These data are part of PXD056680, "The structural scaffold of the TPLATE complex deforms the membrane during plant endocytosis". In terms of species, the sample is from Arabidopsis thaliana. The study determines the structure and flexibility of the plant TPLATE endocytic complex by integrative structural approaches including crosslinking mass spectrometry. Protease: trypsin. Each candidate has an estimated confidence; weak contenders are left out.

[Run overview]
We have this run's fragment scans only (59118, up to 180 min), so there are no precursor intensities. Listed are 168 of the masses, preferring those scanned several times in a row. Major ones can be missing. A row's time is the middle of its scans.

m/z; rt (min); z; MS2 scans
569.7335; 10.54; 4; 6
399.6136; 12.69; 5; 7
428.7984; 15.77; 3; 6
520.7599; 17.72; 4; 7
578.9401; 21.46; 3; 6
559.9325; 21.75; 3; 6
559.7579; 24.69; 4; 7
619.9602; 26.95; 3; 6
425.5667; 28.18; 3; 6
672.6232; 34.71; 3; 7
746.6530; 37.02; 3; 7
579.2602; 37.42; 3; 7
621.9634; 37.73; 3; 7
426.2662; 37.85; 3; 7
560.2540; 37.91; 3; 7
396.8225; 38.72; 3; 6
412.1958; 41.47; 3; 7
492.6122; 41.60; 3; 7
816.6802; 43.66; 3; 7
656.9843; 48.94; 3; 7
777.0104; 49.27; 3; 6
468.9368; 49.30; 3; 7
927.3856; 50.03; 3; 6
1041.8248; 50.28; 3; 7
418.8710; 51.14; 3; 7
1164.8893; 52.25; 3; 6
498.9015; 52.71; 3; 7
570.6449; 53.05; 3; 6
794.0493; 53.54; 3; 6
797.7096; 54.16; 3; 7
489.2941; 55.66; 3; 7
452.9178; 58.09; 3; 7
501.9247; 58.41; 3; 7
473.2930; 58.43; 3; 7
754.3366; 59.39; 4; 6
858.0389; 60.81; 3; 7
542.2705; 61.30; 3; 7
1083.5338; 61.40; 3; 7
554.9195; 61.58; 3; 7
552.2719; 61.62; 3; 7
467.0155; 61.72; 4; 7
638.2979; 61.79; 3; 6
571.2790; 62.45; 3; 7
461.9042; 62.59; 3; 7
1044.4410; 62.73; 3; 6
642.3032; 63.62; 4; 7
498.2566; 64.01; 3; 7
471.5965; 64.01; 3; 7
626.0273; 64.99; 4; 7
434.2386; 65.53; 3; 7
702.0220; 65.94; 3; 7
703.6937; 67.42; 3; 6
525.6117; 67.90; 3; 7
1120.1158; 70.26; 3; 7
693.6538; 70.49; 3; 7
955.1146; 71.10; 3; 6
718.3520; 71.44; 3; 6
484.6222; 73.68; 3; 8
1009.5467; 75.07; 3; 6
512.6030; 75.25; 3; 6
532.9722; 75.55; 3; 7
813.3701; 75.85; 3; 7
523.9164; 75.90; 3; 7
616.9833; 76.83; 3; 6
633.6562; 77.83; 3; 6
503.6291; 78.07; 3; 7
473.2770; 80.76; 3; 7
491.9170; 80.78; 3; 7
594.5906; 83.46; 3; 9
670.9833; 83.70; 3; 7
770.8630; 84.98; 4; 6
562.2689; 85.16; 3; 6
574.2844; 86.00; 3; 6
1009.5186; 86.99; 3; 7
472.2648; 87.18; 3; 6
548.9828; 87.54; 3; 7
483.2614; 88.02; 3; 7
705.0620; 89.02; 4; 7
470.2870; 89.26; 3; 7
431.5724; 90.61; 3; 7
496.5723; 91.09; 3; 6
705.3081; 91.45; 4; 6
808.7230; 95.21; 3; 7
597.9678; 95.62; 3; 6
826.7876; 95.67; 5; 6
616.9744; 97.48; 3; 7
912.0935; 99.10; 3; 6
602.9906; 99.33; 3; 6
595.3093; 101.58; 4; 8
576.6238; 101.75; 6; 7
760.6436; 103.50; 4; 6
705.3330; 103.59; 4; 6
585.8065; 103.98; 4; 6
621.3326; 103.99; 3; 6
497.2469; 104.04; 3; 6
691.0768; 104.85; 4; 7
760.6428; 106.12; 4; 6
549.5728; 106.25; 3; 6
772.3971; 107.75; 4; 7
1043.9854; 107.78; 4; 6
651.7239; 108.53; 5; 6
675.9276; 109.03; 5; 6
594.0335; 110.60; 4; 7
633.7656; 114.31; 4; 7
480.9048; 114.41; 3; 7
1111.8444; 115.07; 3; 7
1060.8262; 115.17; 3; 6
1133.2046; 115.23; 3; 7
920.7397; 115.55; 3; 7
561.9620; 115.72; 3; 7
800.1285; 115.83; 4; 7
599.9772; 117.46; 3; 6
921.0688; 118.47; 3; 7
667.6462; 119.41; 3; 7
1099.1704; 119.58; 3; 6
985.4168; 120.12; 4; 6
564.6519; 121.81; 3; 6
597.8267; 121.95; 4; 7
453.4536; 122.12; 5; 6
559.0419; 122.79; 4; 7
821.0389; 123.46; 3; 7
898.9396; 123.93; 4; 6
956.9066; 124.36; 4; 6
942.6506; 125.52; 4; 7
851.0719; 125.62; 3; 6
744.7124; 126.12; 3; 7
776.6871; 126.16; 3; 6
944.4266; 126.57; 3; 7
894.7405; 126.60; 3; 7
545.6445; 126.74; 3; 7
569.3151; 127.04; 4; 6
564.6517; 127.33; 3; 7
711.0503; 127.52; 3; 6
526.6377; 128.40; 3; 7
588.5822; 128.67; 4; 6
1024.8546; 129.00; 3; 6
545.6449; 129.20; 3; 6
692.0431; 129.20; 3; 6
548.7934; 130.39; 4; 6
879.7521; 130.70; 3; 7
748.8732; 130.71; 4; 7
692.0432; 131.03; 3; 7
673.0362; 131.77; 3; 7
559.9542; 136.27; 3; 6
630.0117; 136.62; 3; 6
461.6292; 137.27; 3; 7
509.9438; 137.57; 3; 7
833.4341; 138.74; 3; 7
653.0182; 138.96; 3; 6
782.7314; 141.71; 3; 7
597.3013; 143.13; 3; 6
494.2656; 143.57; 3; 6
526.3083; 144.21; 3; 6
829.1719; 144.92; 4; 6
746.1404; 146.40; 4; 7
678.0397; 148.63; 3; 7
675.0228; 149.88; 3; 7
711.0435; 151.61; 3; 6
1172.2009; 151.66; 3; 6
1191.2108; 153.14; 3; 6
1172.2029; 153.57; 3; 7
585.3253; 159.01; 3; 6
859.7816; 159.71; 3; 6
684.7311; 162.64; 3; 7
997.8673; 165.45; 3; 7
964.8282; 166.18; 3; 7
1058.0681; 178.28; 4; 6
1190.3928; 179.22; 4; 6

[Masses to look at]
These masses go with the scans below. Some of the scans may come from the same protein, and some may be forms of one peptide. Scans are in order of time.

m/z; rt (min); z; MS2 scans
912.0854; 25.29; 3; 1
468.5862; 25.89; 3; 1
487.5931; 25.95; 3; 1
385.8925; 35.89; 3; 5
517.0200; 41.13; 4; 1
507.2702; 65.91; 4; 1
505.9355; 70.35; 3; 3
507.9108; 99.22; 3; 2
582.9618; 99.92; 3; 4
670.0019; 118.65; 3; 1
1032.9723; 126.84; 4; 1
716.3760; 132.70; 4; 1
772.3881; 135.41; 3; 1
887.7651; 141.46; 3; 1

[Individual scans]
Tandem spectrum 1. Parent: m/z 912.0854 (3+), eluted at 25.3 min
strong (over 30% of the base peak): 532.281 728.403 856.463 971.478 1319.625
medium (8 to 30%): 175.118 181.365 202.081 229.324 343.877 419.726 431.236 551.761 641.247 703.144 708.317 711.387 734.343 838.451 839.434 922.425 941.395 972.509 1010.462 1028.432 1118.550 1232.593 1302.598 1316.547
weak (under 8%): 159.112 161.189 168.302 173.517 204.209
Top hit: SVSGHGTSNNSSSNVSNFDQPVTQQR, high, 90%
Protein: RAF-like serine/threonine-protein kinase 24 (RAF24, O64768)
Assignments:
y6: 728.403
y11: 1319.625
y7: 856.463
y4: 532.281
y8: 971.478
y7-NH3: 839.434
y10: 1232.593
y7-H2O: 838.451
y9: 1118.550
y11-NH3: 1302.598
b14: 1316.547
b10: 941.395
internal SN: 202.081
y1: 175.118
b11: 1028.432
b15^2: 708.317
y3: 431.236
y6-NH3: 711.387
y7-H2O^2: 419.726
a2: 159.112

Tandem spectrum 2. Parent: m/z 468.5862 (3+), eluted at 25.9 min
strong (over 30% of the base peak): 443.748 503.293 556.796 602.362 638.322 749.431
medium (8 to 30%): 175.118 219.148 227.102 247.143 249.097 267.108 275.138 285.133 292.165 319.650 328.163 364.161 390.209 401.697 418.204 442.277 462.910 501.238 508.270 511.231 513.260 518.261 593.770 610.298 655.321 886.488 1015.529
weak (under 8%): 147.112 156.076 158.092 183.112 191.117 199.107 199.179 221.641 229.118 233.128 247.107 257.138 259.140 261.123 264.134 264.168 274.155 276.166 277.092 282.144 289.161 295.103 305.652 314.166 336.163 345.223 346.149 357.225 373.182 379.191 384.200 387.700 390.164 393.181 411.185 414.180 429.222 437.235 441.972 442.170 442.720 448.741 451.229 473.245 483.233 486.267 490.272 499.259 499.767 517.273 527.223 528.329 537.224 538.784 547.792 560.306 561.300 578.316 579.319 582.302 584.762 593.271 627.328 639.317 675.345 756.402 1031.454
Top hit: KYPEHFVINTR, very high, 99%
Protein: FHA domain-containing protein FHA2 (FHA2, Q9SFV2)
Assignments:
y5: 602.362
y6: 749.431
y4: 503.293
y9^2: 556.796
y7^2: 443.748
y10^2: 638.322
internal FV: 247.143
y3: 390.209
b5: 655.321
y7: 886.488
internal PEH: 364.161
b5^2: 328.163
y1: 175.118
precursor-NH3^3: 462.910
b4: 518.261
y8: 1015.529
internal PE: 227.102
internal PEHFV: 610.298
b5-NH3^2: 319.650
internal FV-CO: 219.148
internal EH: 267.108
internal HF: 285.133
y8^2: 508.270
b4-NH3: 501.238
b2-NH3: 275.138
internal PEHF: 511.231
b6^2: 401.697
b2: 292.165
internal EH-H2O: 249.097
b6-NH3^2: 393.181
b8-NH3^2: 499.259
internal PE-CO: 199.107
y3-NH3: 373.182
y9-H2O^2: 547.792
y2: 276.166
internal HFV: 384.200
y2-NH3: 259.140
internal HF-CO: 257.138
b2-H2O: 274.155
b7^2: 451.229
internal YP: 261.123
internal YP-CO: 233.128
internal EHF: 414.180
a5: 627.328
internal YPE: 390.164
internal PEH-H2O: 346.149
y1-NH3: 158.092
y4-NH3: 486.267
b7-NH3^2: 442.720
internal YPEH: 527.223
a2: 264.168

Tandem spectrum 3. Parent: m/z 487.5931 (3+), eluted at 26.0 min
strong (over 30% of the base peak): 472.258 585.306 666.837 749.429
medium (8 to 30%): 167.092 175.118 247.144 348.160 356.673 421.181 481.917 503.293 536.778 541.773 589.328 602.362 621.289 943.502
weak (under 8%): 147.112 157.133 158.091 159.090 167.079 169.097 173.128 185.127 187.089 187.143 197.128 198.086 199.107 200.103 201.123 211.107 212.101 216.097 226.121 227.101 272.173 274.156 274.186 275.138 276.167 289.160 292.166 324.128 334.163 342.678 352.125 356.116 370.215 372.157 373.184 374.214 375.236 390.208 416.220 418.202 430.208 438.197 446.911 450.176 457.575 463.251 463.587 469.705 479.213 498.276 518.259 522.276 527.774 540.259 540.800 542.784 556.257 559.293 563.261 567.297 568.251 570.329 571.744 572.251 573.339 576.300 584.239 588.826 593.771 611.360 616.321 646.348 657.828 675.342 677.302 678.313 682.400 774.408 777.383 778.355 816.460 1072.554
Against scan 2, this peptide measures about 57.02 Da heavier. Recurring here: that scan's b2, b4, y1, y2, y3, y4, y5 and y6. Shifted by that mass, divided by the ion's charge: that scan's b5^2 to 356.673, b6^2 to 430.208, y7 to 943.502, y7^2 to 472.258, y8 to 1072.554.
Top hit: KYPEH[Carbamidomethyl]FVINTR, high, 90%
Protein: FHA domain-containing protein FHA2 (FHA2, Q9SFV2)
Assignments:
y9^2: 585.306
y7^2: 472.258
y6: 749.429
y10^2: 666.837
y5: 602.362
y1: 175.118
y4: 503.293
internal FV: 247.144
precursor-NH3^3: 481.917
b5^2: 356.673
y8^2: 536.778
b5-NH3^2: 348.160
y7: 943.502
internal PEH[Carbamidomethyl]: 421.181
b8-NH3^2: 527.774
y8: 1072.554
b2-NH3: 275.138
y3: 390.208
internal PEH[Carbamidomethyl]F: 568.251
y2: 276.167
internal EH[Carbamidomethyl]: 324.128
b2: 292.166
y10-H2O^2: 657.828
b2-H2O: 274.156
y9-H2O^2: 576.300
internal PE: 227.101
y7-H2O^2: 463.251
internal PE-CO: 199.107
y1-NH3: 158.091
y3-NH3: 373.184
b4: 518.259
internal NT: 216.097
b6^2: 430.208
internal NT-H2O: 198.086

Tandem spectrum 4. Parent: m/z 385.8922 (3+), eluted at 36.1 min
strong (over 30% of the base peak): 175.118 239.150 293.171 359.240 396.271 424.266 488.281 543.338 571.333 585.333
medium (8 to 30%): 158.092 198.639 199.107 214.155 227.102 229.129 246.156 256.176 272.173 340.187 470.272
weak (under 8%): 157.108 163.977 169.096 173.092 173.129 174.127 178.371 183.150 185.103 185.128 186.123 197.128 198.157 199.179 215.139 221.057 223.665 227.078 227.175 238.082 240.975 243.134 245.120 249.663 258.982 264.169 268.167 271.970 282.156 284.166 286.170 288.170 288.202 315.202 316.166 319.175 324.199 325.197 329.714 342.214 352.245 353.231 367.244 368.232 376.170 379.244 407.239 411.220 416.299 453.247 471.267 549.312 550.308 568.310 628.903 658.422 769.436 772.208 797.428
Top hit: VRPAFPEIAR, very high, 99%
Protein: RAF-like serine/threonine-protein kinase 24 (RAF24, O64768)
Assignments:
b4: 424.266
y5: 585.333
a5: 543.338
y4: 488.281
b5: 571.333
y3: 359.240
y5^2: 293.171
y1: 175.118
a4: 396.271
b2-NH3: 239.150
internal PE: 227.102
b2: 256.176
internal PE-CO: 199.107
y2-NH3: 229.129
y4-H2O: 470.272
y2: 246.156
y1-NH3: 158.092
internal PEI: 340.187
y5-H2O^2: 284.166
y3-NH3: 342.214
internal PA: 169.096
y5-NH3: 568.310
b7: 797.428
internal EI-CO: 215.139
b3: 353.231
b4-NH3: 407.239
internal IA: 185.128
y1-H2O: 157.108
a7: 769.436
internal EI: 243.134
b5^2: 286.170
internal PAF: 316.166
internal RPA: 325.197
internal PEIA: 411.220

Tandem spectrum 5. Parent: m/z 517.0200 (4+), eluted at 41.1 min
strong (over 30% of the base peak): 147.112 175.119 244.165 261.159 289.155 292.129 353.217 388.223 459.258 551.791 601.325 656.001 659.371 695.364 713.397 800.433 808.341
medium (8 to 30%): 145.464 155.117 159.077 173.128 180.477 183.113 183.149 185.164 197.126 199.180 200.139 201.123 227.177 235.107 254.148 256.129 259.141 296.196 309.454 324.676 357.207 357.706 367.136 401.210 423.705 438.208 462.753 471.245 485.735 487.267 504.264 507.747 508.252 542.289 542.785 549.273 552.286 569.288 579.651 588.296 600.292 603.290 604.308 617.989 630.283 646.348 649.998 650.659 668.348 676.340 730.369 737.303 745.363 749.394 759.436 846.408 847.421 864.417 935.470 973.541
Top hit: VNDHPISTVESNLSAKEPK, very high, 99%
Protein: RAF-like serine/threonine-protein kinase 24 (RAF24, O64768)
Assignments:
y6: 659.371
y2: 244.165
y18^3: 656.001
y10^2: 551.791
y15^2: 800.433
y11^2: 601.325
y13^2: 695.364
y1: 147.112
y10-H2O^2: 542.785
y9: 973.541
b8: 864.417
y17^3: 617.989
y9^2: 487.267
b8-H2O: 846.408
internal NDH: 367.136
b7-H2O: 745.363
b6: 676.340
b8-H2O^2: 423.705

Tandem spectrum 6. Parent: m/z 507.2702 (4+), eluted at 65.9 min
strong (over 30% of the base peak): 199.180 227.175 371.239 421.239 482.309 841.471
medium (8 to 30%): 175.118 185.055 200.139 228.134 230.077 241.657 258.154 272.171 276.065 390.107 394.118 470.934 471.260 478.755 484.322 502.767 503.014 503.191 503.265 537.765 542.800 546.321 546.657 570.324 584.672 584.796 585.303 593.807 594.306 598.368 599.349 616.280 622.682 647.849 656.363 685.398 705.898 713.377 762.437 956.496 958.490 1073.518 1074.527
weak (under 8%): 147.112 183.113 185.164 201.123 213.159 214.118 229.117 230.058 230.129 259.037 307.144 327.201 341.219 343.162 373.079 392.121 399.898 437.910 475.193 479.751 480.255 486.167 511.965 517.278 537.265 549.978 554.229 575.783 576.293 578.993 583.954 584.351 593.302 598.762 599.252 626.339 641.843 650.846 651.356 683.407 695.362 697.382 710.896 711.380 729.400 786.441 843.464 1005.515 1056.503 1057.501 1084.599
Top hit: C[Carbamidomethyl]DNLLVNLKDPARPIC[Carbamidomethyl]K, very high, 99%
Protein: RAF-like serine/threonine-protein kinase 24 (RAF24, O64768)
Assignments:
y7^2: 421.239
internal LL-CO: 199.180
y7: 841.471
internal LL: 227.175
y12^2: 705.898
y12^3: 470.934
y11^2: 656.363
y13^2: 762.437
b4: 503.191
y9^2: 542.800
y10^2: 599.349
b3: 390.107
y8: 956.496
precursor-NH3^4+i: 503.265
b2: 276.065
precursor-NH3^4: 503.014
internal NL-CO: 200.139
y14^3+i: 546.657
precursor-H2O^4: 502.767
y8^2: 478.755
y11-NH3^2: 647.849
y14^3: 546.321
b5: 616.280
y16^3: 622.682
internal NL: 228.134
internal DN: 230.077
y1: 147.112
y2: 307.144
y11^3: 437.910
b10^2: 593.302
a4: 475.193
b3-NH3: 373.079
y9: 1084.599
internal DNL: 343.162
internal LV-CO: 185.164
internal NLL: 341.219
y12-NH3^2: 697.382
b5-NH3: 599.252
internal VN: 214.118
internal PARPIC[Carbamidomethyl]: 695.362
y4: 517.278
b4-NH3: 486.167
y10^3: 399.898
internal LVN: 327.201
internal LV: 213.159

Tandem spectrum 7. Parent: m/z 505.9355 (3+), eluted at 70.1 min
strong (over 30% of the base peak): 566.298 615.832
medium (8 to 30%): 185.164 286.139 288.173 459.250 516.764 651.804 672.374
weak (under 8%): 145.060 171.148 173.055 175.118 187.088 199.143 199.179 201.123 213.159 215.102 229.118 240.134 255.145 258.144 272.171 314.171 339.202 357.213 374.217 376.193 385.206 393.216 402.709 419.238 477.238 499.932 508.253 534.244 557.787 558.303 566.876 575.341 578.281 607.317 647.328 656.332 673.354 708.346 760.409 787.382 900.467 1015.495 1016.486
Top hit: GDIVVDINDRFPR, very high, 99%
Protein: RAF-like serine/threonine-protein kinase 24 (RAF24, O64768)
Assignments:
y9^2: 566.298
y10^2: 615.832
y7^2: 459.250
y8^2: 516.764
b3: 286.139
y4^2: 288.173
y11^2: 672.374
internal IV-CO: 185.164
internal IV: 213.159
a3: 258.144
y8-NH3: 1015.495
y1: 175.118
y6-NH3: 787.382
y4: 575.341
b4: 385.206
b2: 173.055
internal DI-CO: 201.123
internal VV-CO: 171.148
y3: 419.238
y2: 272.171
y9-NH3^2: 557.787
y10-NH3^2: 607.317
a4: 357.213
y8-NH3^2: 508.253
internal VVD: 314.171
y2-NH3: 255.145
y7-NH3: 900.467
internal VV: 199.143
precursor-H2O^3: 499.932
internal DI: 229.118
y6^2: 402.709
internal VD: 215.102
a2: 145.060

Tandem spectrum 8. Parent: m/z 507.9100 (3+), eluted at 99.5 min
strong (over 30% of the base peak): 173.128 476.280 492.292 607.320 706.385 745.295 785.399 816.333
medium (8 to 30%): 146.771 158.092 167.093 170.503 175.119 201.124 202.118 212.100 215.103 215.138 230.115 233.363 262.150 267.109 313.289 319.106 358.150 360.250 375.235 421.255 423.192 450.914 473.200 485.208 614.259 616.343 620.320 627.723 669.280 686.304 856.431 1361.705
Top hit: EHFAEMAVDAVFR, very high, 99%
Protein: T-complex protein 1 subunit beta (CCT2, Q940P8)
Assignments:
y5: 607.320
y4: 492.292
b7: 816.333
b6: 745.295
y6: 706.385
b5: 614.259
y1: 175.119
y3: 421.255
b2: 267.109
b4: 485.208
internal VD: 215.103
y1-NH3: 158.092

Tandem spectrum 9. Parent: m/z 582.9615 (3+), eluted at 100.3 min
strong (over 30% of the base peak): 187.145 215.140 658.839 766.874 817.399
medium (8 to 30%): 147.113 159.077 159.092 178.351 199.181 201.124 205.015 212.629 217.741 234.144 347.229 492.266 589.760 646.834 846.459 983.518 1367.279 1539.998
Top hit: LTSEFWHE[Carbamidomethyl]AEILSK, very low, 35%; or LTSEFWHEAE[Carbamidomethyl]ILSK, very low, 35%; or something unlisted, very low, 30%
The site of the modification is ambiguous.
Protein: RAF-like serine/threonine-protein kinase 24 (RAF24, O64768), if the peptide is right
Assignments for the first candidate:
y12^2: 766.874
y13^2: 817.399
a2: 187.145
b2: 215.140
y10^2: 658.839
y8: 983.518
y2: 234.144
y8^2: 492.266
y7: 846.459
y1: 147.113
immonium W: 159.092
y3: 347.229
internal LS: 201.124

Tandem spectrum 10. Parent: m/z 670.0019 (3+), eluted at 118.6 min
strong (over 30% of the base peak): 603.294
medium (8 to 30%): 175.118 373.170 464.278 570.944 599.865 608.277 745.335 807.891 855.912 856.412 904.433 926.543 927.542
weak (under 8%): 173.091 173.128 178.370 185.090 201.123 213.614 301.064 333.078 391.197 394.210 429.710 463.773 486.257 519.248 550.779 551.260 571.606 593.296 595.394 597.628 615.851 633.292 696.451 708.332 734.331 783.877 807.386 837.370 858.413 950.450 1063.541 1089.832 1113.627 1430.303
Top hit: LSPPGNNLDELLHGNFDR, very high, 99%
Protein: RAF-like serine/threonine-protein kinase 24 (RAF24, O64768)
Assignments:
y16^3: 603.294
y5: 608.277
y15^2+i: 856.412
y16^2: 904.433
y6: 745.335
y6^2: 373.170
y15^3: 570.944
y15^2: 855.912
y1: 175.118
y14^2+i: 807.891
y14^2: 807.386
a2: 173.128
y7: 858.413
b2: 201.123
y4: 551.260
y7^2: 429.710
y8^2: 486.257
y9^2: 550.779

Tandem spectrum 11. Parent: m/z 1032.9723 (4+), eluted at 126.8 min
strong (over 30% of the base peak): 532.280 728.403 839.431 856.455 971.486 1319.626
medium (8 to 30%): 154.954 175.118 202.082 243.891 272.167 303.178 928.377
Top hit: NQDNQFC[Carbamidomethyl]LLGGFSVSGHGTSNNSSSNVSNFDQPVTQQR picked at isotope +1, low, 55%; or something unlisted, low, 45%
Protein: RAF-like serine/threonine-protein kinase 24 (RAF24, O64768), if the peptide is right
Assignments:
y6: 728.403
y11: 1319.626
y7: 856.455
y8: 971.486
y4: 532.280
y7-NH3: 839.431
y1: 175.118
internal SN: 202.082
y2: 303.178

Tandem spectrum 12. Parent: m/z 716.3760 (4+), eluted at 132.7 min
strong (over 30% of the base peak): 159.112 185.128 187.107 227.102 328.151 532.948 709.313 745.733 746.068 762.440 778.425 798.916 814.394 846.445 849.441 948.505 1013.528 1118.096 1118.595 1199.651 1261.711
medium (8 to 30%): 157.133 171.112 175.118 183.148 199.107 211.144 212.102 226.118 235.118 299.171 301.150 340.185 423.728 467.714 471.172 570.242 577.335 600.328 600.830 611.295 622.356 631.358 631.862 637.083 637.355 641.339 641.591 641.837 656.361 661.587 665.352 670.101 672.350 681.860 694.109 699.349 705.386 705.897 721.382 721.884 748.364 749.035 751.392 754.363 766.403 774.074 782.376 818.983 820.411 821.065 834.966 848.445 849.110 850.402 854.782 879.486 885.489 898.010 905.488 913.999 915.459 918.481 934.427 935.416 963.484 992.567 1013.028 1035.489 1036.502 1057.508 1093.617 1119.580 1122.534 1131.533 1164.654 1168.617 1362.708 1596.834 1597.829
Top hit: SVNPETPLESLVPHYPQKPEQGFLR, very high, 99%
Protein: RAF-like serine/threonine-protein kinase 24 (RAF24, O64768)
Assignments:
y13^2: 798.916
y19^2+i: 1118.595
a2: 159.112
y19^3+i: 746.068
y10: 1199.651
b2: 187.107
y19^2: 1118.096
y7: 846.445
y17^2+i: 1013.528
y19^3: 745.733
internal PET: 328.151
y13^3: 532.948
y16^2: 948.505
y17^2: 1013.028
y1: 175.118
y22^3: 854.782
y22^4+2i: 641.837
y11^2: 681.860
y14^2: 848.445
y22^4: 641.339
y22^4+i: 641.591
y10^2+i: 600.830
y10^2: 600.328
b3: 301.150
y20^2: 1168.617
internal PLE: 340.185
y13+i: 1597.829
b8-H2O: 820.411
y11: 1362.708
y7^2: 423.728
y13: 1596.834

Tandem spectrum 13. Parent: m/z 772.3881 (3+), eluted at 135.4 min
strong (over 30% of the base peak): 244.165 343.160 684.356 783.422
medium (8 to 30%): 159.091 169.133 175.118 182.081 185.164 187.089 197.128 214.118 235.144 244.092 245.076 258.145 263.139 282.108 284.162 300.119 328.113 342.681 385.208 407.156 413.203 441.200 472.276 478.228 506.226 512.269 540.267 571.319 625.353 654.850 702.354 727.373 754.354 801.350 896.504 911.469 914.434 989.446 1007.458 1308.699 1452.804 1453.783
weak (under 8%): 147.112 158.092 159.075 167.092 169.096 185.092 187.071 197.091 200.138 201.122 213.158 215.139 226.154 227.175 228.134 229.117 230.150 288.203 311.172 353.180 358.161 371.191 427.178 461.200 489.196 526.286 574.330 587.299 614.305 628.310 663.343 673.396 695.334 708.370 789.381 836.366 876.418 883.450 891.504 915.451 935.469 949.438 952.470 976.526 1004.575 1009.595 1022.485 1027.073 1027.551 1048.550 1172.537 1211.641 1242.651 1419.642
Top hit: VNEYPVSSMPSDLIVPDDLPK, very high, 99%
Protein: RAF-like serine/threonine-protein kinase 24 (RAF24, O64768)
Assignments:
y6: 684.356
y7: 783.422
y2: 244.165
b3: 343.160
internal PSD: 300.119
internal PSDL: 413.203
y8: 896.504
internal PDD: 328.113
b2: 214.118
internal PDDL: 441.200
y12: 1308.699
b4: 506.226
a4: 478.228
y6^2: 342.681
y12^2: 654.850
internal NEY: 407.156
b9: 1007.458
internal PVS: 284.162
b6: 702.354
b9-H2O: 989.446
y4: 472.276
internal PSD-H2O: 282.108
internal PSDLIV: 625.353
b8: 876.418
y11: 1211.641
y1: 147.112
b13: 1419.642
y9: 1009.595
internal PSDLI: 526.286
b7: 789.381
internal PVSS: 371.191
b4-NH3: 489.196
y2-H2O: 226.154
internal VPDD: 427.178
b2-NH3: 197.091
y5: 587.299

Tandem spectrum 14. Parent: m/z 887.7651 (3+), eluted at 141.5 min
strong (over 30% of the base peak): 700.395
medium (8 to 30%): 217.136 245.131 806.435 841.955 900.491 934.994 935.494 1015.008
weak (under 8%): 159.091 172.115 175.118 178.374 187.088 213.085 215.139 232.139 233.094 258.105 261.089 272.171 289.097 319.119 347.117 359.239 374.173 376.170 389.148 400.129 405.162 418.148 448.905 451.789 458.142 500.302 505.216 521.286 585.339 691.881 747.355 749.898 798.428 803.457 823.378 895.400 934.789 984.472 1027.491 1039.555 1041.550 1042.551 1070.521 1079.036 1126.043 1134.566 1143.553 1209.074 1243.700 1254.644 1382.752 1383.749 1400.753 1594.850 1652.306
Against scan 4, this peptide measures about 1505.62 Da heavier. Shared peaks include that scan's y1, y3 and y5.
Top hit: MLMEQC[Carbamidomethyl]WAPDPFVRPAFPEIAR, very high, 99%
Protein: RAF-like serine/threonine-protein kinase 24 (RAF24, O64768)
Assignments:
y12^2: 700.395
y14^2: 806.435
a2: 217.136
y17^2: 1015.008
y16^2+i: 935.494
b2: 245.131
y15^2: 841.955
y16^2: 934.994
y8: 900.491
y1: 175.118
y18^2: 1079.036
y19^2: 1143.553
internal ME: 261.089
internal MEQ: 389.148
y12-NH3^2: 691.881
b3: 376.170
y20^2: 1209.074
y18-NH3^2: 1070.521
y3: 359.239
b4: 505.216
immonium W: 159.091
y12-NH3+i: 1383.749
internal QC[Carbamidomethyl]: 289.097
y5: 585.339
y12-NH3: 1382.752
y9-NH3: 1039.555
y14-NH3: 1594.850
internal ME-CO: 233.094
y19-H2O^2: 1134.566
internal LME: 374.173
internal PD: 213.085
internal C[Carbamidomethyl]W: 347.117

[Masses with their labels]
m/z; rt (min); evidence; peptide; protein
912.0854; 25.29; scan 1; SVSGHGTSNNSSSNVSNFDQPVTQQR; RAF24
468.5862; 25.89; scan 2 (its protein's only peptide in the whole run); KYPEHFVINTR; FHA2 (rests on one peptide)
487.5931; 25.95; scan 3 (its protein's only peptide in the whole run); KYPEH[Carbamidomethyl]FVINTR; FHA2 (rests on one peptide)
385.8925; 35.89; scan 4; VRPAFPEIAR; RAF24
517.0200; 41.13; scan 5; VNDHPISTVESNLSAKEPK; RAF24
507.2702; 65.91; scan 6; C[Carbamidomethyl]DNLLVNLKDPARPIC[Carbamidomethyl]K; RAF24
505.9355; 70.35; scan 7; GDIVVDINDRFPR; RAF24
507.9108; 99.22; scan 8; EHFAEMAVDAVFR; CCT2
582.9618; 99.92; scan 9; LTSEFWHE[Carbamidomethyl]AEILSK (only a guess); RAF24, if the peptide is right
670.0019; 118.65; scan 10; LSPPGNNLDELLHGNFDR; RAF24
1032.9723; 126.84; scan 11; NQDNQFC[Carbamidomethyl]LLGGFSVSGHGTSNNSSSNVSNFDQPVTQQR picked at isotope +1 (uncertain); RAF24, if the peptide is right
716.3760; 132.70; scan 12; SVNPETPLESLVPHYPQKPEQGFLR; RAF24
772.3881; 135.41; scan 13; VNEYPVSSMPSDLIVPDDLPK; RAF24
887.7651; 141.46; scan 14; MLMEQC[Carbamidomethyl]WAPDPFVRPAFPEIAR; RAF24

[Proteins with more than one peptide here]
- Scans 1, 4, 5, 6, 7, 10, 12, 13 and 14: 9 peptides of RAF-like serine/threonine-protein kinase 24 (RAF24, O64768). These scans cover residues 316-333, 426-450, 478-496, 506-526, 657-682, 794-806, 1105-1121 and 1213-1234 of its 1257 residues. Scans 9 and 11 may belong here too.